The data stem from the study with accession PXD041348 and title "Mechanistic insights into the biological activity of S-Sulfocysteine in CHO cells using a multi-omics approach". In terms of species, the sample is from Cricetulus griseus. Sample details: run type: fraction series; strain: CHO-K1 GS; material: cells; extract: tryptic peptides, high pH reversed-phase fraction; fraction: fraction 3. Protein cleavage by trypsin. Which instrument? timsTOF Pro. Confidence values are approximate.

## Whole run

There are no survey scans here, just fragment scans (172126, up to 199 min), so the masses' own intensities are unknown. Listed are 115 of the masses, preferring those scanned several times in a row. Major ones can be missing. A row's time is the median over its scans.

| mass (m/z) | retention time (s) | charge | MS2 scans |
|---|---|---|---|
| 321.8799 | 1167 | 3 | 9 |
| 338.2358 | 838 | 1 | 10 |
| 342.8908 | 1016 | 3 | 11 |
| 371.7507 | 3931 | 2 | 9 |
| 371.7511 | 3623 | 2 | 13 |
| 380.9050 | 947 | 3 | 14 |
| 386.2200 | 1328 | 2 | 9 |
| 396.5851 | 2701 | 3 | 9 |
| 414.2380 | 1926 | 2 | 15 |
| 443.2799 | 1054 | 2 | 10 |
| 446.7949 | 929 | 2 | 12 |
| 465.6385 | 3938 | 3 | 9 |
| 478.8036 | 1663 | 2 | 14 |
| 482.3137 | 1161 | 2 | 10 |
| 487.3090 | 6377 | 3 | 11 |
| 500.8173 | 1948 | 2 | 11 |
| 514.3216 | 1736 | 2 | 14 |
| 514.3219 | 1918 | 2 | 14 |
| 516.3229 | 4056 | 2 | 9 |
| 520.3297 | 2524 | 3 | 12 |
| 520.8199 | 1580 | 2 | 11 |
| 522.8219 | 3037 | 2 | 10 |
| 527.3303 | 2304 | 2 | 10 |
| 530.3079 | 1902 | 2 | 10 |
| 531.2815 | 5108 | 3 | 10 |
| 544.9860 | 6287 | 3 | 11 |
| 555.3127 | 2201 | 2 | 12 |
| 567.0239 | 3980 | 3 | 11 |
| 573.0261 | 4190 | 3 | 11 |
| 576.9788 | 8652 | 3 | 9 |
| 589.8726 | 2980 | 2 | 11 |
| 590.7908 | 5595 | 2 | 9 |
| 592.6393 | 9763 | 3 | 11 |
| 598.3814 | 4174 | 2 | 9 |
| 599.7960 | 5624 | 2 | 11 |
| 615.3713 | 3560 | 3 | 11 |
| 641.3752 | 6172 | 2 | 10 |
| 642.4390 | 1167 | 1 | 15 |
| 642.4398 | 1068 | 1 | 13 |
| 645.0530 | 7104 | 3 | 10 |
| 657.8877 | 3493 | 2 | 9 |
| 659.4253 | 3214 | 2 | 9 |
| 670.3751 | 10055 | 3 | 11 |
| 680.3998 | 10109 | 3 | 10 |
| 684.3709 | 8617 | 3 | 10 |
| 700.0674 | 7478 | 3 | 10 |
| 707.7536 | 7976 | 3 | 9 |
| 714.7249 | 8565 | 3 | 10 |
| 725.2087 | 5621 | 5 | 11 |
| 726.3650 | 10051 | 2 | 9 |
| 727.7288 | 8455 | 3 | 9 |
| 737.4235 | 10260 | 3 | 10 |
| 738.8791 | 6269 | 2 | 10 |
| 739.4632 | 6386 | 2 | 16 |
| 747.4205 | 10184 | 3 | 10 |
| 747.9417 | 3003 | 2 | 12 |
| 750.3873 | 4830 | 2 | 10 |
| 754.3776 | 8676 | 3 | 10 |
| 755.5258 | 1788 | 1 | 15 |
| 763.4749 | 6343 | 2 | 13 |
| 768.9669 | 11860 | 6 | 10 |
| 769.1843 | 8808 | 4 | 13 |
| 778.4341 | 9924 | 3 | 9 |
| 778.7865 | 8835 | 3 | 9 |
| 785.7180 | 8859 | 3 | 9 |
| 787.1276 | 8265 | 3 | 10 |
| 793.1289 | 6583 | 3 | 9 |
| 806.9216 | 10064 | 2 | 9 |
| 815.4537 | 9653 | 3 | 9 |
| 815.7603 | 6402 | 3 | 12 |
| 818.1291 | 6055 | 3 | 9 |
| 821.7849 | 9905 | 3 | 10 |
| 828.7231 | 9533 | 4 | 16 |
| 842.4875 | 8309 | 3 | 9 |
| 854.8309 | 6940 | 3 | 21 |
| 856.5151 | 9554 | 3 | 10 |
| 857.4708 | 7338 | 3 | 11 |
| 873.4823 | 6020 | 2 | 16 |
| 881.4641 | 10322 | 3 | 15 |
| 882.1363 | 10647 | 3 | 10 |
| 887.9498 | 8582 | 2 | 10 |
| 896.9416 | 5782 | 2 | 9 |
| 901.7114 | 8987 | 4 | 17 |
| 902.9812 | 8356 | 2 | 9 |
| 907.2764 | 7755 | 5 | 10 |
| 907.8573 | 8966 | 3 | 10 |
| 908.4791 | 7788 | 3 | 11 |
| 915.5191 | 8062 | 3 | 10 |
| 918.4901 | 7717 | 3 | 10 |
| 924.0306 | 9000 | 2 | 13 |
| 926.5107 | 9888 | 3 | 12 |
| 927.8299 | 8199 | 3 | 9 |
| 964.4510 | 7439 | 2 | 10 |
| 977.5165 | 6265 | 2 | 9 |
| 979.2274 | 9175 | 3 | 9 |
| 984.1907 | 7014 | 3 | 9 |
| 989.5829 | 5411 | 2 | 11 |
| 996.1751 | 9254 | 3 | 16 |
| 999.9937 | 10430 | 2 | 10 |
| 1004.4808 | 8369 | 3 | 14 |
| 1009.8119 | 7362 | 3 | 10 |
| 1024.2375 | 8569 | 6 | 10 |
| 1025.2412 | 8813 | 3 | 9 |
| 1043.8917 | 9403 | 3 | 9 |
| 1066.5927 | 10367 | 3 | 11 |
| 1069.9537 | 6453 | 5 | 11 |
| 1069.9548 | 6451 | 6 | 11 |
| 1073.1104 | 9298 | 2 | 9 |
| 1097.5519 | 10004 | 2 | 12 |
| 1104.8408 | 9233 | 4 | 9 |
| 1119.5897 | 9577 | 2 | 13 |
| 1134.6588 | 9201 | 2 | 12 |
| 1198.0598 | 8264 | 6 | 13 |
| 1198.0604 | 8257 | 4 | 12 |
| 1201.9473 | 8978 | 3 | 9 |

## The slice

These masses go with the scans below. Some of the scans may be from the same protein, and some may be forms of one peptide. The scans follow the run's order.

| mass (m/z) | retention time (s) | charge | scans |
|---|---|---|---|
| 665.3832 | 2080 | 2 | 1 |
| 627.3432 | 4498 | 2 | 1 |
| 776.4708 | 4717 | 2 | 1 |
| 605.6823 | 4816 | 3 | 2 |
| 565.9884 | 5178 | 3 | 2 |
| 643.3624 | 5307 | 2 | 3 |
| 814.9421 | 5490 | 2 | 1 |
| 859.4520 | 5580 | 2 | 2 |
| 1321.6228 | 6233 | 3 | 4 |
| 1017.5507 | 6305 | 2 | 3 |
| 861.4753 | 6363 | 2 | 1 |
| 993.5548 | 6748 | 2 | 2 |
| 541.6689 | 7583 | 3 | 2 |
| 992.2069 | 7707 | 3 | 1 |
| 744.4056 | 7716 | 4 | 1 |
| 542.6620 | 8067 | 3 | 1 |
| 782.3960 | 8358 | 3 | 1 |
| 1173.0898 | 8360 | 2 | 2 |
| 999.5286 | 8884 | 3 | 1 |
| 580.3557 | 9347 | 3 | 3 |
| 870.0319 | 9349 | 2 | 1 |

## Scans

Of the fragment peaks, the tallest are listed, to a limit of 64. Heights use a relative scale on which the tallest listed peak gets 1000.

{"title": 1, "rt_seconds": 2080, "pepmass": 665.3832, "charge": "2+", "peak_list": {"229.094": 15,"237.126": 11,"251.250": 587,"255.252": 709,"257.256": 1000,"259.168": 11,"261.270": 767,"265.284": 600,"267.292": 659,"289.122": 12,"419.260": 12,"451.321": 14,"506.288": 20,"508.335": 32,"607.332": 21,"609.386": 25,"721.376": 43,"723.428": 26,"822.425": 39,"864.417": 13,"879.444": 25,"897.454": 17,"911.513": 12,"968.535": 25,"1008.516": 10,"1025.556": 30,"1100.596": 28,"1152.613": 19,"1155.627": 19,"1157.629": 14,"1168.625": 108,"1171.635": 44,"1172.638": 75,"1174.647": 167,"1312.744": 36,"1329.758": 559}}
Peak annotations: 451.32 is y1 +K(tmtpro), 508.34 is y2 +G, 609.39 is y3 +T, 723.43 is y4 +N, 911.51 is y6 +ST, 968.54 is y7 +G, 419.26 is b2 +(tmtpro)-GG, 506.29 is b3 +S, 607.33 is b4 +T, 721.38 is b5 +N, 822.43 is b6 +T, 879.44 is b7 +G, 1329.76 is prec
Assignment: (tmtpro)-GGSTNTGK(tmtpro), 0.90
Source protein: Collagen alpha-1(XII) chain (H671_4g11986, A0A061I412)

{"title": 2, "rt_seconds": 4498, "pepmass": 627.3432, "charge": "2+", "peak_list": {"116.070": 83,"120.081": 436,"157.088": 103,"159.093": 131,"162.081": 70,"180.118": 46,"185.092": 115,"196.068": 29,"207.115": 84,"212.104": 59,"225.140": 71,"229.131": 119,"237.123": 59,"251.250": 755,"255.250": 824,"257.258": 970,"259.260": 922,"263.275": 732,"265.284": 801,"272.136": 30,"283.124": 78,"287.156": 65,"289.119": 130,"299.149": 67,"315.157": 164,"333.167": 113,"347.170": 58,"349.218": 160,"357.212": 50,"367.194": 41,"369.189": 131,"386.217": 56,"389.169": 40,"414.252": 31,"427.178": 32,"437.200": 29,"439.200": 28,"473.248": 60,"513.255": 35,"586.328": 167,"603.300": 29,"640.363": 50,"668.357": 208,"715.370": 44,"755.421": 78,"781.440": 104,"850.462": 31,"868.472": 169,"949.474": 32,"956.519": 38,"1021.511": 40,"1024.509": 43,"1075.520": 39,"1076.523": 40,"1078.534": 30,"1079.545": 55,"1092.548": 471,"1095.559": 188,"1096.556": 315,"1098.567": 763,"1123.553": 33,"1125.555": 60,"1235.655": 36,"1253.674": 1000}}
Peak annotations: 386.22 is y3 +PNR, 473.25 is y4 +S, 237.12 is y4++, 586.33 is y5 +I, 715.37 is y6 +E, 668.36 is b3 +(tmtpro)-SFE, 781.44 is b4 +I, 868.47 is b5 +S, 272.14 is y2-NH3, 369.19 is y3-NH3, 850.46 is b5-H2O, 640.36 is a3, 1253.67 is prec, 120.08 is F immonium
Assignment: (tmtpro)-SFEISPNR, 0.90
Source protein: Collagen alpha-1(XII) chain (H671_4g11986, A0A061I412)

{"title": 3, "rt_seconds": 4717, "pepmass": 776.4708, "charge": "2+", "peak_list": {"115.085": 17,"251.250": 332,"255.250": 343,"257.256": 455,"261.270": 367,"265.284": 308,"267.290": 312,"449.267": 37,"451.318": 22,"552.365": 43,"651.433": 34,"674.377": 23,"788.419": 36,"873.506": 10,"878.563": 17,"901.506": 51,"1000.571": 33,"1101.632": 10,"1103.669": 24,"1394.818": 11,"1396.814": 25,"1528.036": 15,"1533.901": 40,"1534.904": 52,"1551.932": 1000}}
Peak annotations: 451.32 is y1 +K(tmtpro), 552.37 is y2 +T, 651.43 is y3 +V, 878.56 is y5 +NL, 1103.67 is y7 +PQ, 449.27 is b2 +(tmtpro)-GS, 674.38 is b4 +PQ, 788.42 is b5 +N, 901.51 is b6 +L, 1000.57 is b7 +V, 873.51 is a6, 1551.93 is prec
Assignment: (tmtpro)-GSPQNLVTK(tmtpro), 0.90
Source protein: Collagen alpha-1(XII) chain (H671_4g11986, A0A061I412)

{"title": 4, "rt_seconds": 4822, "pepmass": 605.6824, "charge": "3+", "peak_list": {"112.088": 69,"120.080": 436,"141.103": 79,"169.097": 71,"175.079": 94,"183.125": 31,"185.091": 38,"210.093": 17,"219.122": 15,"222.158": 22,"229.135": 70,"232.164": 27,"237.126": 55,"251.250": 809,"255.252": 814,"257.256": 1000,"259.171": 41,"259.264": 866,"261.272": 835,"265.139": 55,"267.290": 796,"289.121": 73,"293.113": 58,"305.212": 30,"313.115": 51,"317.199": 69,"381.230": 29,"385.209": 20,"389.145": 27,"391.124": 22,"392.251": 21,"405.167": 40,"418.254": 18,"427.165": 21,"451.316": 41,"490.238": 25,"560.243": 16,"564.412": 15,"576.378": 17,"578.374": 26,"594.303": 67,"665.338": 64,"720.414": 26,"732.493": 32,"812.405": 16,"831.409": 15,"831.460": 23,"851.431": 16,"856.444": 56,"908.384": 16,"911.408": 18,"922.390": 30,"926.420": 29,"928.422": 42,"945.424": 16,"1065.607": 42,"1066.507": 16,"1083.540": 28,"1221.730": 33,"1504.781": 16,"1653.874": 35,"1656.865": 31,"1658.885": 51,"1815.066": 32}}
Peak annotations: 451.32 is y1 +K(tmtpro), 564.41 is y2 +I, 732.49 is y4 +PA, 1221.73 is y8, 392.25 is b1 +(tmtpro)-S, 594.30 is b3 +SD, 665.34 is b4 +A, 812.41 is b5 +F, 1083.54 is b7 +RD, 1066.51 is b7-NH3, 112.09 is R-NH3 immonium, 120.08 is F immonium, 305.21 is whole tag
Assignment: (tmtpro)-SSDAFRDPAIK(tmtpro), 0.90
Source protein: Collagen alpha-1(XII) chain (H671_4g11986, A0A061I412)

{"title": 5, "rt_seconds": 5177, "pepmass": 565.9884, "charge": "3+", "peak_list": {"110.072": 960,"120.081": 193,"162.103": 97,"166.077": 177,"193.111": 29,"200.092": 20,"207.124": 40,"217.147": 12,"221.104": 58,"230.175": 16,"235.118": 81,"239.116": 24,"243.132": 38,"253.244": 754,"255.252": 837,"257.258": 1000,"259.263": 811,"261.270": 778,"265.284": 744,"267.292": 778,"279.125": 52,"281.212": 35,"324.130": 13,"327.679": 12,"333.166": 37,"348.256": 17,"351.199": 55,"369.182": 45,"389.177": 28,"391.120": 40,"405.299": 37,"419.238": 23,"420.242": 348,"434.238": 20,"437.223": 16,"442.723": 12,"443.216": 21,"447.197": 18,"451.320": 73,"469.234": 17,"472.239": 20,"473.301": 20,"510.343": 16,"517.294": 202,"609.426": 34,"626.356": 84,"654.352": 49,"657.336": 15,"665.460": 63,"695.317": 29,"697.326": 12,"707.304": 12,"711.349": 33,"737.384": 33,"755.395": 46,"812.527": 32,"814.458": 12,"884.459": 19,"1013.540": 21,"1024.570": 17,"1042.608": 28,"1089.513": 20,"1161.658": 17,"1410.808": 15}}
Peak annotations: 451.32 is y1 +K(tmtpro), 665.46 is y3 +TL, 812.53 is y4 +F, 1042.61 is y6 +TE, 420.24 is b1 +(tmtpro)-D, 517.29 is b2 +P, 654.35 is b3 +H, 327.68 is b3++, 755.40 is b4 +T, 884.46 is b5 +E, 442.72 is b5++, 1161.66 is y7-H2O, 737.38 is b4-H2O, 626.36 is a3, 110.07 is H immonium, 120.08 is F immonium
Assignment: (tmtpro)-DPHTEFTLK(tmtpro), 0.99
Source protein: Collagen alpha-1(XII) chain (H671_4g11986, A0A061I412)

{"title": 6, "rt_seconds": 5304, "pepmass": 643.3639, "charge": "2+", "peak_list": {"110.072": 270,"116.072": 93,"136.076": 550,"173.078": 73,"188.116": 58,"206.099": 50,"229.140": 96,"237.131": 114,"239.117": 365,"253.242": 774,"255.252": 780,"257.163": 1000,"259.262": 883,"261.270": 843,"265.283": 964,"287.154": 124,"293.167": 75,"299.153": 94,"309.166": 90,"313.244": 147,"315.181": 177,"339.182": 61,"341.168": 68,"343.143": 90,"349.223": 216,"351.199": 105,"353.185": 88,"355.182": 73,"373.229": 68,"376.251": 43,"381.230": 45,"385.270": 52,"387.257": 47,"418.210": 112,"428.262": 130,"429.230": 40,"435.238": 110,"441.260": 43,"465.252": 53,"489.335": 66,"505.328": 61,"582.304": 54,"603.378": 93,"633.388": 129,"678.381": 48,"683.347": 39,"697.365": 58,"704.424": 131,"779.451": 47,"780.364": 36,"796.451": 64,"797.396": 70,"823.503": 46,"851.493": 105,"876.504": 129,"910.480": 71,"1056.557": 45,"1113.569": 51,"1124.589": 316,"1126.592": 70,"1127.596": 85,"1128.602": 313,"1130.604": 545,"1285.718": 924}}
Peak annotations: 435.24 is y3 +PYR, 582.30 is y4 +F, 683.35 is y5 +T, 797.40 is y6 +N, 910.48 is y7 +I, 376.25 is b1 +(tmtpro)-A, 489.34 is b2 +I, 603.38 is b3 +N, 704.42 is b4 +T, 851.49 is b5 +F, 418.21 is y3-NH3, 780.36 is y6-NH3, 823.50 is a5, 1285.72 is prec, 136.08 is Y immonium
Assignment: (tmtpro)-AINTFPYR, 0.90
Source protein: Collagen alpha-1(XII) chain (H671_4g11986, A0A061I412)
Likely co-fragmented peptide: (tmtpro)-LSQYQEPTHLPGVR [z=3] - 428.26 is y4, 505.33 is b2, 633.39 is b3, 779.45 is y7, 796.45 is b4, 876.50 is y8

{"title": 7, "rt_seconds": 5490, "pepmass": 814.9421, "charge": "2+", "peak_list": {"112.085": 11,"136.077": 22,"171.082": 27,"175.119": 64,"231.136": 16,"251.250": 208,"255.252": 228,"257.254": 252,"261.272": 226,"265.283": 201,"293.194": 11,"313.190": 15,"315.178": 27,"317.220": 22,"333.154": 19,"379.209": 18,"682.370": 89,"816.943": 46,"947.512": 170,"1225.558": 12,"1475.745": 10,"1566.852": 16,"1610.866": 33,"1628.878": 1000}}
Peak annotations: 175.12 is y1 +R, 947.51 is y9, 682.37 is b3 +(tmtpro)-VYD, 1628.88 is prec, 136.08 is Y immonium
Assignment: (tmtpro)-VYDPSTSTLSVR, 0.60
Source protein: Collagen alpha-1(XII) chain (H671_4g11986, A0A061I412), if the peptide is right

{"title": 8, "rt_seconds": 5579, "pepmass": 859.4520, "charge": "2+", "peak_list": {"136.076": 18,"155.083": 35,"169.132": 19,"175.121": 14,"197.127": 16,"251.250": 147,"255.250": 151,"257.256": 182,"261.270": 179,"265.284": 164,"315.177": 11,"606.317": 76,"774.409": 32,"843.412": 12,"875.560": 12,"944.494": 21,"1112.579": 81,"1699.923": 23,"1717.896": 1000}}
Peak annotations: 175.12 is y1 +R, 944.49 is y8, 1112.58 is y10 +PA, 606.32 is b2 +(tmtpro)-WD, 774.41 is b4 +PA, 1717.90 is prec, 136.08 is Y immonium
Assignment: (tmtpro)-WDPAPGPVQQYR, 0.90
Source protein: Collagen alpha-1(XII) chain (H671_4g11986, A0A061I412)

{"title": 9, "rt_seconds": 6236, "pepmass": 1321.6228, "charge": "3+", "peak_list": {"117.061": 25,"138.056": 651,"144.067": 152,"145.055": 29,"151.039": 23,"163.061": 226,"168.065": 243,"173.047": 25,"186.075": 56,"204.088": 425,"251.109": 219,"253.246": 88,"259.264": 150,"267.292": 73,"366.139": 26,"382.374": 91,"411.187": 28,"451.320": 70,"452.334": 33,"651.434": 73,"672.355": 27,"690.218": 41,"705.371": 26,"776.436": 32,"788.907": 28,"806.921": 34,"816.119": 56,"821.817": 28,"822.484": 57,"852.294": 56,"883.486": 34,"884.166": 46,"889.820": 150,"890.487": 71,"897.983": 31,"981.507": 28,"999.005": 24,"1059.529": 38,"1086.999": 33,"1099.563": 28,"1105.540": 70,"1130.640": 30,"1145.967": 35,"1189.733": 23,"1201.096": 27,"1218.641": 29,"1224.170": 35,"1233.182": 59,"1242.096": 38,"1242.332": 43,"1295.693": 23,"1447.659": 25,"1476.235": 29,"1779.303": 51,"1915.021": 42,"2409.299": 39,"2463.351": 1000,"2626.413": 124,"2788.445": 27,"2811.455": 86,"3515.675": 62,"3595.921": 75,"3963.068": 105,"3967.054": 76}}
Peak annotations: 451.32 is y1 +K(tmtpro), 651.43 is y3 +TV, 1295.69 is b9, 138.06 is ox HexNAc fragment, 144.07 is ox HexNAc fragment, 168.07 is ox HexNAc-2H2O, 186.08 is ox HexNAc-H2O, 204.09 is ox HexNAc, 366.14 is ox HexHexNAc, 1130.64 is Y0++, 2463.35 is Y1
Assignment: (tmtpro)-NLQVYN(HexNAc2Hex8)ATSNSLTVK(tmtpro), 0.90
Source protein: Collagen alpha-1(XII) chain (H671_4g11986, A0A061I412)

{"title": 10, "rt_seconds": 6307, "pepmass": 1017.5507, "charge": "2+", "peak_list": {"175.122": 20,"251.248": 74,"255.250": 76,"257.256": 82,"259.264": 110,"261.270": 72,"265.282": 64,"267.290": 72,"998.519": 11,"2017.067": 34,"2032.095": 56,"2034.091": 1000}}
Peak annotations: 175.12 is y1 +R, 998.52 is y9, 2034.09 is prec
Assignment: (tmtpro)-NIQVYNPTPNSLDVR, 0.60
Source protein: Collagen alpha-1(XII) chain (H671_4g11986, A0A061I412), if the peptide is right

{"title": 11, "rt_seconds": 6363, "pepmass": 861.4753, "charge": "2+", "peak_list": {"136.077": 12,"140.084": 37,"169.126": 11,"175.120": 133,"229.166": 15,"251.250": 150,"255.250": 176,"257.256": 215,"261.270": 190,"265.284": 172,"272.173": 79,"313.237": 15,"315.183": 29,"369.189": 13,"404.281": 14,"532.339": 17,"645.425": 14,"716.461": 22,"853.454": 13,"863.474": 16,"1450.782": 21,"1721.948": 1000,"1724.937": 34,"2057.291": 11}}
Peak annotations: 175.12 is y1 +R, 272.17 is y2 +P, 404.28 is b1 +(tmtpro)-V, 532.34 is b2 +Q, 645.43 is b3 +I, 716.46 is b4 +A, 1450.78 is b11, 369.19 is y3-H2O, 1721.95 is prec, 136.08 is Y immonium
Assignment: (tmtpro)-VQIALAQYSGDPR, 0.90
Source protein: Collagen alpha-1(XII) chain (H671_4g11986, A0A061I412)

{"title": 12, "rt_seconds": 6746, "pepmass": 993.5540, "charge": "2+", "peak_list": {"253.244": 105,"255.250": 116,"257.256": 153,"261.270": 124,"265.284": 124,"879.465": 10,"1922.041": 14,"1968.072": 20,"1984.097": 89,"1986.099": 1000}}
Peak annotations: 879.47 is b6, 1986.10 is prec
Assignment: (tmtpro)-GLTSSEPISVMEK(tmtpro), 0.60
Source protein: Collagen alpha-1(XII) chain (H671_4g11986, A0A061I412), if the peptide is right

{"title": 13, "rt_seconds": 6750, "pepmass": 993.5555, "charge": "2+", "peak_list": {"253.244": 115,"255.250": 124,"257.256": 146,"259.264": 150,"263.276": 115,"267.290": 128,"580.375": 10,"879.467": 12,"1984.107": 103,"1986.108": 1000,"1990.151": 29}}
Peak annotations: 879.47 is b6, 1986.11 is prec
Assignment: (tmtpro)-GLTSSEPISVMEK(tmtpro), 0.60
Source protein: Collagen alpha-1(XII) chain (H671_4g11986, A0A061I412), if the peptide is right

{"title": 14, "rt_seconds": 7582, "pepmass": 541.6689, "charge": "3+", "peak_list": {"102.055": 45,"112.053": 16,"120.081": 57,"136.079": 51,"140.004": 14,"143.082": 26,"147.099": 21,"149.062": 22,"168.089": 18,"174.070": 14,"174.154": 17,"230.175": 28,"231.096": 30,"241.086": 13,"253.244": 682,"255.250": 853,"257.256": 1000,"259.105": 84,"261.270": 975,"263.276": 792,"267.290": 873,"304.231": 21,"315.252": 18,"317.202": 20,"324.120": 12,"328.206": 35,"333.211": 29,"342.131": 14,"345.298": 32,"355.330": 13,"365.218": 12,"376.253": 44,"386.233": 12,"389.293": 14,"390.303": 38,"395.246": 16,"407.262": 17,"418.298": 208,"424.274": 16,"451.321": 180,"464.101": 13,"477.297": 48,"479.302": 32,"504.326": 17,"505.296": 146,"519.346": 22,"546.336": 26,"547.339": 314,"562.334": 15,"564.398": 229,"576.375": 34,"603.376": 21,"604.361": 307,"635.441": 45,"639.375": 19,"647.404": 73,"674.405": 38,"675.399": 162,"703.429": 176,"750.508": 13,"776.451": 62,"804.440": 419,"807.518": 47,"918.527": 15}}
Peak annotations: 451.32 is y1 +K(tmtpro), 564.40 is y2 +I, 635.44 is y3 +A, 418.30 is b1 +(tmtpro)-I, 547.34 is b2 +E, 675.40 is b3 +Q, 804.44 is b4 +E, 390.30 is a1, 519.35 is a2, 647.40 is a3, 776.45 is a4, 102.06 is E immonium
Assignment: (tmtpro)-IEQELAAIK(tmtpro), 0.90
Source protein: Collagen alpha-1(XII) chain (H671_4g11986, A0A061I412)

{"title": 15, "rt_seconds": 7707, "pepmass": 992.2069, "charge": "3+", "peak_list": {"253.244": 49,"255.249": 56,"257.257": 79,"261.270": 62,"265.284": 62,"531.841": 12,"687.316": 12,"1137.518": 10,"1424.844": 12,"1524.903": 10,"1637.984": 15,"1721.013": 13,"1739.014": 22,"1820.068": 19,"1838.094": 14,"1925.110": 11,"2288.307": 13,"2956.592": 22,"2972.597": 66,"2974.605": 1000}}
Peak annotations: 687.32 is y7, 1137.52 is y11, 531.84 is b4++, 1524.90 is b8, 1637.98 is b9 +I, 1739.01 is b10 +T, 1838.09 is b11 +V, 1925.11 is b12 +S, 2288.31 is b15 +SLY, 1721.01 is b10-H2O, 1820.07 is b11-H2O, 2974.61 is prec
Assignment: (tmtpro)-LK(tmtpro)PDTPYTITVSSLYPDGEGGR, 0.90
Source protein: Collagen alpha-1(XII) chain (H671_4g11986, A0A061I412)

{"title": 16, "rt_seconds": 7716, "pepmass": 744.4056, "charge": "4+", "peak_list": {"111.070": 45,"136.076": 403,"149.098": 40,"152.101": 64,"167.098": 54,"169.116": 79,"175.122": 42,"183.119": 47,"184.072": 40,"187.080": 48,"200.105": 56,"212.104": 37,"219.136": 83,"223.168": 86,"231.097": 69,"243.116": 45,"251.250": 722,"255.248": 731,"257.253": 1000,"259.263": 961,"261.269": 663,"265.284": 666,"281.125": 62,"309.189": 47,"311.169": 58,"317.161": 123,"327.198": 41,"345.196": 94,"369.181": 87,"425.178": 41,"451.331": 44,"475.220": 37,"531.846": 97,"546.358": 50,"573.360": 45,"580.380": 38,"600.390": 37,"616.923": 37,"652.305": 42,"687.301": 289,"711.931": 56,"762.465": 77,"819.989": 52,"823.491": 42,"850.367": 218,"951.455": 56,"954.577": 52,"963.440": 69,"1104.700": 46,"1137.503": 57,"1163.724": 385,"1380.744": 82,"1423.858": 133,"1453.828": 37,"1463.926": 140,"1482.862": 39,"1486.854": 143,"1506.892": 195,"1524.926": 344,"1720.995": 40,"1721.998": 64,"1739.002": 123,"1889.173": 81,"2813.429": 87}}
Same neutral mass as scan 15, at another charge and at about the same time. Shared peaks include scan 15's b4++, b10, y7 and y11.
Peak annotations: 175.12 is y1 +R, 475.22 is y5, 687.30 is y7 +PD, 850.37 is y8 +Y, 963.44 is y9 +L, 1137.50 is y11 +SS, 531.85 is b4++, 1163.72 is b5 +T, 1423.86 is b7 +PY, 1739.00 is b10 +TIT, 573.36 is b5-H2O++, 1506.89 is b8-H2O, 1721.00 is b10-H2O, 1722.00 is b10-NH3, 136.08 is Y immonium
Assignment: (tmtpro)-LK(tmtpro)PDTPYTITVSSLYPDGEGGR, 0.90
Source protein: Collagen alpha-1(XII) chain (H671_4g11986, A0A061I412)

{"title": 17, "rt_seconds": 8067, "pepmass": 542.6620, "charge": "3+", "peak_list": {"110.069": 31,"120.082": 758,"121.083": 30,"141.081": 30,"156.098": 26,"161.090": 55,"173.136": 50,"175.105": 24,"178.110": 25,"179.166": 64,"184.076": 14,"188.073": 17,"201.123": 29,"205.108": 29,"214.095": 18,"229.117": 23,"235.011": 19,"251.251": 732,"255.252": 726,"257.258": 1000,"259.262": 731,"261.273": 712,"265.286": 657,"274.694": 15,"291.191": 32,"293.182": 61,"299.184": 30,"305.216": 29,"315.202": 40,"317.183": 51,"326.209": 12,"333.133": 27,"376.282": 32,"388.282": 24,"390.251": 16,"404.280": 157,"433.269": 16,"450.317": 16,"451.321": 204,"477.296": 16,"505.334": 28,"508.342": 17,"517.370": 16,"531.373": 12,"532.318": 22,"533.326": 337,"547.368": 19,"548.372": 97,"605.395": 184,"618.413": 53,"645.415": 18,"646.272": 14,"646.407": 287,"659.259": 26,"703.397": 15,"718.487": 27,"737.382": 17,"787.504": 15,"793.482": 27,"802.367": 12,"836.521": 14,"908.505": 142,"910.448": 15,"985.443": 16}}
Peak annotations: 451.32 is y1 +K(tmtpro), 548.37 is y2 +P, 274.69 is y2++, 605.40 is y3 +G, 718.49 is y4 +I, 404.28 is b1 +(tmtpro)-V, 533.33 is b2 +E, 646.41 is b3 +I, 793.48 is b4 +F, 908.51 is b5 +D, 376.28 is a1, 505.33 is a2, 618.41 is a3, 120.08 is F immonium, 305.22 is whole tag
Assignment: (tmtpro)-VEIFDIGPK(tmtpro), 0.99
Source protein: Collagen alpha-1(XII) chain (H671_4g11986, A0A061I412)

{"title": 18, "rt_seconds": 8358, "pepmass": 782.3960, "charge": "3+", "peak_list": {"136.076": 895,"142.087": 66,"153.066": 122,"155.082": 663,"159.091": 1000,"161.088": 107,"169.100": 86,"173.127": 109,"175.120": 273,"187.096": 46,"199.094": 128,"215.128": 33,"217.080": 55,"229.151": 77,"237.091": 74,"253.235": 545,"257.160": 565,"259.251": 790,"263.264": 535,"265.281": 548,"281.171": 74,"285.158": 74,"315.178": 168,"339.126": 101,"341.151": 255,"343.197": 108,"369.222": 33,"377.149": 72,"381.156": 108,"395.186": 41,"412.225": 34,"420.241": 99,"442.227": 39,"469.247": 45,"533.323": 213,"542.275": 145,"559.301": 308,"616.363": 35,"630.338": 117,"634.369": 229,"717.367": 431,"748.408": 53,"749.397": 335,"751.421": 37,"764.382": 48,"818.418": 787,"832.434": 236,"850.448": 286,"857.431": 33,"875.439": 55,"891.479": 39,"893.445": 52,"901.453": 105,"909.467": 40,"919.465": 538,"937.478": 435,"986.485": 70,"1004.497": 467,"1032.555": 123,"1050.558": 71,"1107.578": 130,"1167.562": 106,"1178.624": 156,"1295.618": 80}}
Peak annotations: 175.12 is y1 +R, 559.30 is y5, 630.34 is y6 +A, 717.37 is y7 +S, 818.42 is y8 +T, 1004.50 is y9 +W, 1167.56 is y10 +Y, 1295.62 is y12 +GA, 420.24 is b1 +(tmtpro)-D, 533.32 is b2 +I, 634.37 is b3 +T, 749.40 is b4 +D, 850.45 is b5 +T, 937.48 is b6 +S, 1050.56 is b7 +I, 1107.58 is b8 +G, 1178.62 is b9 +A, 257.16 is y2-NH3, 542.28 is y5-NH3, 986.49 is y9-H2O, 616.36 is b3-H2O, 832.43 is b5-H2O, 919.47 is b6-H2O, 1032.56 is b7-H2O, 155.08 is int(PG), 217.08 is int(TD), 136.08 is Y immonium, 159.09 is W immonium
Assignment: (tmtpro)-DITDTSIGAYWTSAPGMVR, 0.99
Source protein: Collagen alpha-1(XII) chain (H671_4g11986, A0A061I412)

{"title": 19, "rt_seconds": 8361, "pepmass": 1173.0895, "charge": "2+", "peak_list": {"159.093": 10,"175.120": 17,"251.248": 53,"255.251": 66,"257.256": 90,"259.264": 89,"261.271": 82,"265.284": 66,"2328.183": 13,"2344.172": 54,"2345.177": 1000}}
Peak annotations: 175.12 is y1 +R, 2345.18 is prec, 159.09 is W immonium
Assignment: (tmtpro)-DITDTSIGAYWTSAPGMVR, 0.60
Source protein: Collagen alpha-1(XII) chain (H671_4g11986, A0A061I412), if the peptide is right

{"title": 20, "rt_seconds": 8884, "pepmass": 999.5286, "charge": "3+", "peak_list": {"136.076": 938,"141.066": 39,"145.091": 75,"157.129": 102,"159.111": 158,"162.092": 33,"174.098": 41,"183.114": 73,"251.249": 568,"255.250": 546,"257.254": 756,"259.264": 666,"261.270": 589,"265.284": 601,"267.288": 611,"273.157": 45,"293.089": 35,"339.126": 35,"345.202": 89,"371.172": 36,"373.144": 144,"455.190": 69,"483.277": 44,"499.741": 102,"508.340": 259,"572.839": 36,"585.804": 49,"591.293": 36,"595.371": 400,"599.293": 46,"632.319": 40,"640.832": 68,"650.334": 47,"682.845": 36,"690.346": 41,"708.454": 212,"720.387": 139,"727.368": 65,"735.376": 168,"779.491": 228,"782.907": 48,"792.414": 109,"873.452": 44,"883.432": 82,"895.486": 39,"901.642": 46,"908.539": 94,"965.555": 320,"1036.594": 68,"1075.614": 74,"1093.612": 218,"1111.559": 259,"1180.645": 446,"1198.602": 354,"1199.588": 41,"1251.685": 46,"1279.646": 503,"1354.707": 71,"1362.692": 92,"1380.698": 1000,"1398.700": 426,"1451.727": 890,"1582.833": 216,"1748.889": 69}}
Peak annotations: 508.34 is y2 +GK(tmtpro), 595.37 is y3 +S, 708.45 is y4 +L, 779.49 is y5 +A, 908.54 is y6 +E, 965.56 is y7 +G, 483.28 is y7++, 1036.59 is y8 +A, 1093.61 is y9 +G, 1180.65 is y10 +S, 1251.69 is y11 +A, 720.39 is b4, 1111.56 is b7 +YDL, 1398.70 is b10 +SVT, 1582.83 is b12 +AL, 1075.61 is y9-H2O, 1279.65 is b9-H2O, 1380.70 is b10-H2O, 1451.73 is b11-H2O, 136.08 is Y immonium
Assignment: (tmtpro)-EGTQYDLSVTALYASGAGEALSGK(tmtpro), 0.99
Source protein: Collagen alpha-1(XII) chain (H671_4g11986, A0A061I412)

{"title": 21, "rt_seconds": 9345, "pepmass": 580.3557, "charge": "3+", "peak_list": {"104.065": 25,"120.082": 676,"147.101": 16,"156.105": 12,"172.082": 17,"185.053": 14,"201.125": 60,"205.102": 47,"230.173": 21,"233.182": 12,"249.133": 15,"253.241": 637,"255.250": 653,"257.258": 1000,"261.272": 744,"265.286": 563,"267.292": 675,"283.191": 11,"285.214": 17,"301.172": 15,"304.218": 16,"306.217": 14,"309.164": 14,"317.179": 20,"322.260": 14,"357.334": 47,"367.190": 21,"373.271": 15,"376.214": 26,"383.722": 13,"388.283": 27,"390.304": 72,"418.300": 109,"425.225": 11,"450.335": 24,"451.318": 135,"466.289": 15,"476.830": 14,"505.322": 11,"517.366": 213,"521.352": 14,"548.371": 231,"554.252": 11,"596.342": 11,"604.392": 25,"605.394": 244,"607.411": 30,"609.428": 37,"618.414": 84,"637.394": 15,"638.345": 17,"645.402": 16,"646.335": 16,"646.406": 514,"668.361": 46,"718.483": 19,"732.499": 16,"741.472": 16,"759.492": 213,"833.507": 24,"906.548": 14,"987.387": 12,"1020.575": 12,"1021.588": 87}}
Against scan 17, this peptide measures about 113.08 Da heavier. The peaks in common include scan 17's y1, y2, y3 and y4. Shifted by that mass: scan 17's b1 to 517.37 (b2 here), b2 to 646.41 (b3 here), b3 to 759.49 (b4 here), b4 to 906.55 (b5 here), b5 to 1021.59 (b6 here).
Peak annotations: 451.32 is y1 +K(tmtpro), 548.37 is y2 +P, 605.39 is y3 +G, 718.48 is y4 +I, 833.51 is y5 +D, 418.30 is b1 +(tmtpro)-I, 517.37 is b2 +V, 646.41 is b3 +E, 759.49 is b4 +I, 906.55 is b5 +F, 1021.59 is b6 +D, 741.47 is b4-H2O, 390.30 is a1, 618.41 is a3, 120.08 is F immonium
Assignment: (tmtpro)-IVEIFDIGPK(tmtpro), 0.99
Source protein: Collagen alpha-1(XII) chain (H671_4g11986, A0A061I412)

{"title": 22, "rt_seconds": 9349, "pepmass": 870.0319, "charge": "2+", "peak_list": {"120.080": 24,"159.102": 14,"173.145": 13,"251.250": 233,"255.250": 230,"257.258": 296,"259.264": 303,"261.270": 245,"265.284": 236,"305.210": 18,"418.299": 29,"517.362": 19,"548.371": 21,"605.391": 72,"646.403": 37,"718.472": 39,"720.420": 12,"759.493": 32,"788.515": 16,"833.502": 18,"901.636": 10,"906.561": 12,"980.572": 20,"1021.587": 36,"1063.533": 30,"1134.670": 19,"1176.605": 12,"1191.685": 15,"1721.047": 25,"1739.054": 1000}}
Same neutral mass as scan 21, in a different charge state and at about the same time. The peaks in common include scan 21's b3, b4, b5, b6, y2, y3, y4 and y5.
Peak annotations: 548.37 is y2 +PK(tmtpro), 605.39 is y3 +G, 718.47 is y4 +I, 833.50 is y5 +D, 980.57 is y6 +F, 418.30 is b1 +(tmtpro)-I, 517.36 is b2 +V, 646.40 is b3 +E, 759.49 is b4 +I, 906.56 is b5 +F, 1021.59 is b6 +D, 1134.67 is b7 +I, 1191.69 is b8 +G, 1739.05 is prec, 120.08 is F immonium
Assignment: (tmtpro)-IVEIFDIGPK(tmtpro), 0.90
Source protein: Collagen alpha-1(XII) chain (H671_4g11986, A0A061I412)

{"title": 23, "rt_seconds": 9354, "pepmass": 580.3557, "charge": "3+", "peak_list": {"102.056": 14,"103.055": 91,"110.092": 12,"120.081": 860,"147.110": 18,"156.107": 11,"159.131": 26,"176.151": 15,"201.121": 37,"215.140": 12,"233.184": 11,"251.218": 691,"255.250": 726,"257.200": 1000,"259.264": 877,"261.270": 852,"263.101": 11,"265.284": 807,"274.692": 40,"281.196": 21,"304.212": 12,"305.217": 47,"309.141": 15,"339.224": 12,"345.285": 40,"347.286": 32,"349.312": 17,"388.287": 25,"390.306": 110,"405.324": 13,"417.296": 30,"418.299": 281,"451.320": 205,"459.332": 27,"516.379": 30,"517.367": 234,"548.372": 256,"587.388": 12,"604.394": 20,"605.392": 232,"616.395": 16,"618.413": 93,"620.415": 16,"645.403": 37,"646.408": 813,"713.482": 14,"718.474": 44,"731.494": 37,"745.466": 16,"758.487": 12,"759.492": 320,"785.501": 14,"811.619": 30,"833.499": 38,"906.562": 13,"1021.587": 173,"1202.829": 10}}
Same precursor as scan 21 and at about the same time. The peaks in common include scan 21's b4, b5, b6, y1, y2, y3, y4 and y5.
Peak annotations: 451.32 is y1 +K(tmtpro), 548.37 is y2 +P, 274.69 is y2++, 605.39 is y3 +G, 718.47 is y4 +I, 833.50 is y5 +D, 418.30 is b1 +(tmtpro)-I, 517.37 is b2 +V, 646.41 is b3 +E, 759.49 is b4 +I, 906.56 is b5 +F, 1021.59 is b6 +D, 390.31 is a1, 618.41 is a3, 731.49 is a4, 102.06 is E immonium, 120.08 is F immonium
Assignment: (tmtpro)-IVEIFDIGPK(tmtpro), 0.99
Source protein: Collagen alpha-1(XII) chain (H671_4g11986, A0A061I412)

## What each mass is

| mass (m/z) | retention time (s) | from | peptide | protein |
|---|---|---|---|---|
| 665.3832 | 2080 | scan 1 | (tmtpro)-GGSTNTGK(tmtpro) | Collagen alpha-1(XII) chain (A0A061I412) |
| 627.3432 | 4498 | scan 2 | (tmtpro)-SFEISPNR | Collagen alpha-1(XII) chain (A0A061I412) |
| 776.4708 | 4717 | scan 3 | (tmtpro)-GSPQNLVTK(tmtpro) | Collagen alpha-1(XII) chain (A0A061I412) |
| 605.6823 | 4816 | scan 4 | (tmtpro)-SSDAFRDPAIK(tmtpro) | Collagen alpha-1(XII) chain (A0A061I412) |
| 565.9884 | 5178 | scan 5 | (tmtpro)-DPHTEFTLK(tmtpro) | Collagen alpha-1(XII) chain (A0A061I412) |
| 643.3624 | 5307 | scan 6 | (tmtpro)-AINTFPYR | Collagen alpha-1(XII) chain (A0A061I412) |
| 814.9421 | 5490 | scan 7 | (tmtpro)-VYDPSTSTLSVR (uncertain) | Collagen alpha-1(XII) chain (A0A061I412), if the peptide is right |
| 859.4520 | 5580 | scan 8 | (tmtpro)-WDPAPGPVQQYR | Collagen alpha-1(XII) chain (A0A061I412) |
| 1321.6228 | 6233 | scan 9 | (tmtpro)-NLQVYN(HexNAc2Hex8)ATSNSLTVK(tmtpro) | Collagen alpha-1(XII) chain (A0A061I412) |
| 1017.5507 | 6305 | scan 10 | (tmtpro)-NIQVYNPTPNSLDVR (uncertain) | Collagen alpha-1(XII) chain (A0A061I412), if the peptide is right |
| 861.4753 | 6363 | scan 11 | (tmtpro)-VQIALAQYSGDPR | Collagen alpha-1(XII) chain (A0A061I412) |
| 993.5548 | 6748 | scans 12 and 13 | (tmtpro)-GLTSSEPISVMEK(tmtpro) (uncertain) | Collagen alpha-1(XII) chain (A0A061I412), if the peptide is right |
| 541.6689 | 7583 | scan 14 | (tmtpro)-IEQELAAIK(tmtpro) | Collagen alpha-1(XII) chain (A0A061I412) |
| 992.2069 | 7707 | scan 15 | (tmtpro)-LK(tmtpro)PDTPYTITVSSLYPDGEGGR | Collagen alpha-1(XII) chain (A0A061I412) |
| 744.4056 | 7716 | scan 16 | (tmtpro)-LK(tmtpro)PDTPYTITVSSLYPDGEGGR | Collagen alpha-1(XII) chain (A0A061I412) |
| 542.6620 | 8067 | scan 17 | (tmtpro)-VEIFDIGPK(tmtpro) | Collagen alpha-1(XII) chain (A0A061I412) |
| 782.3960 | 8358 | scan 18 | (tmtpro)-DITDTSIGAYWTSAPGMVR | Collagen alpha-1(XII) chain (A0A061I412) |
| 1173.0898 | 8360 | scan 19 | (tmtpro)-DITDTSIGAYWTSAPGMVR (uncertain) | Collagen alpha-1(XII) chain (A0A061I412), if the peptide is right |
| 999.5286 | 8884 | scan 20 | (tmtpro)-EGTQYDLSVTALYASGAGEALSGK(tmtpro) | Collagen alpha-1(XII) chain (A0A061I412) |
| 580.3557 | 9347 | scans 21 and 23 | (tmtpro)-IVEIFDIGPK(tmtpro) | Collagen alpha-1(XII) chain (A0A061I412) |
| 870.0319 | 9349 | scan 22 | (tmtpro)-IVEIFDIGPK(tmtpro) | Collagen alpha-1(XII) chain (A0A061I412) |

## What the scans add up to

- Scans 1, 2, 3, 4, 5, 6, 8, 9, 11, 14, 15, 16, 17, 18, 20, 21, 22 and 23: 15 peptides of Collagen alpha-1(XII) chain (H671_4g11986, A0A061I412). These scans cover residues 469-476, 487-495, 506-521, 553-563, 620-628, 875-898, 906-933, 1225-1234, 1236-1248, 1841-1855, 1896-1917 and 2037-2048 of its 3201 residues. Scans 7, 10, 12, 13 and 19 may belong here too.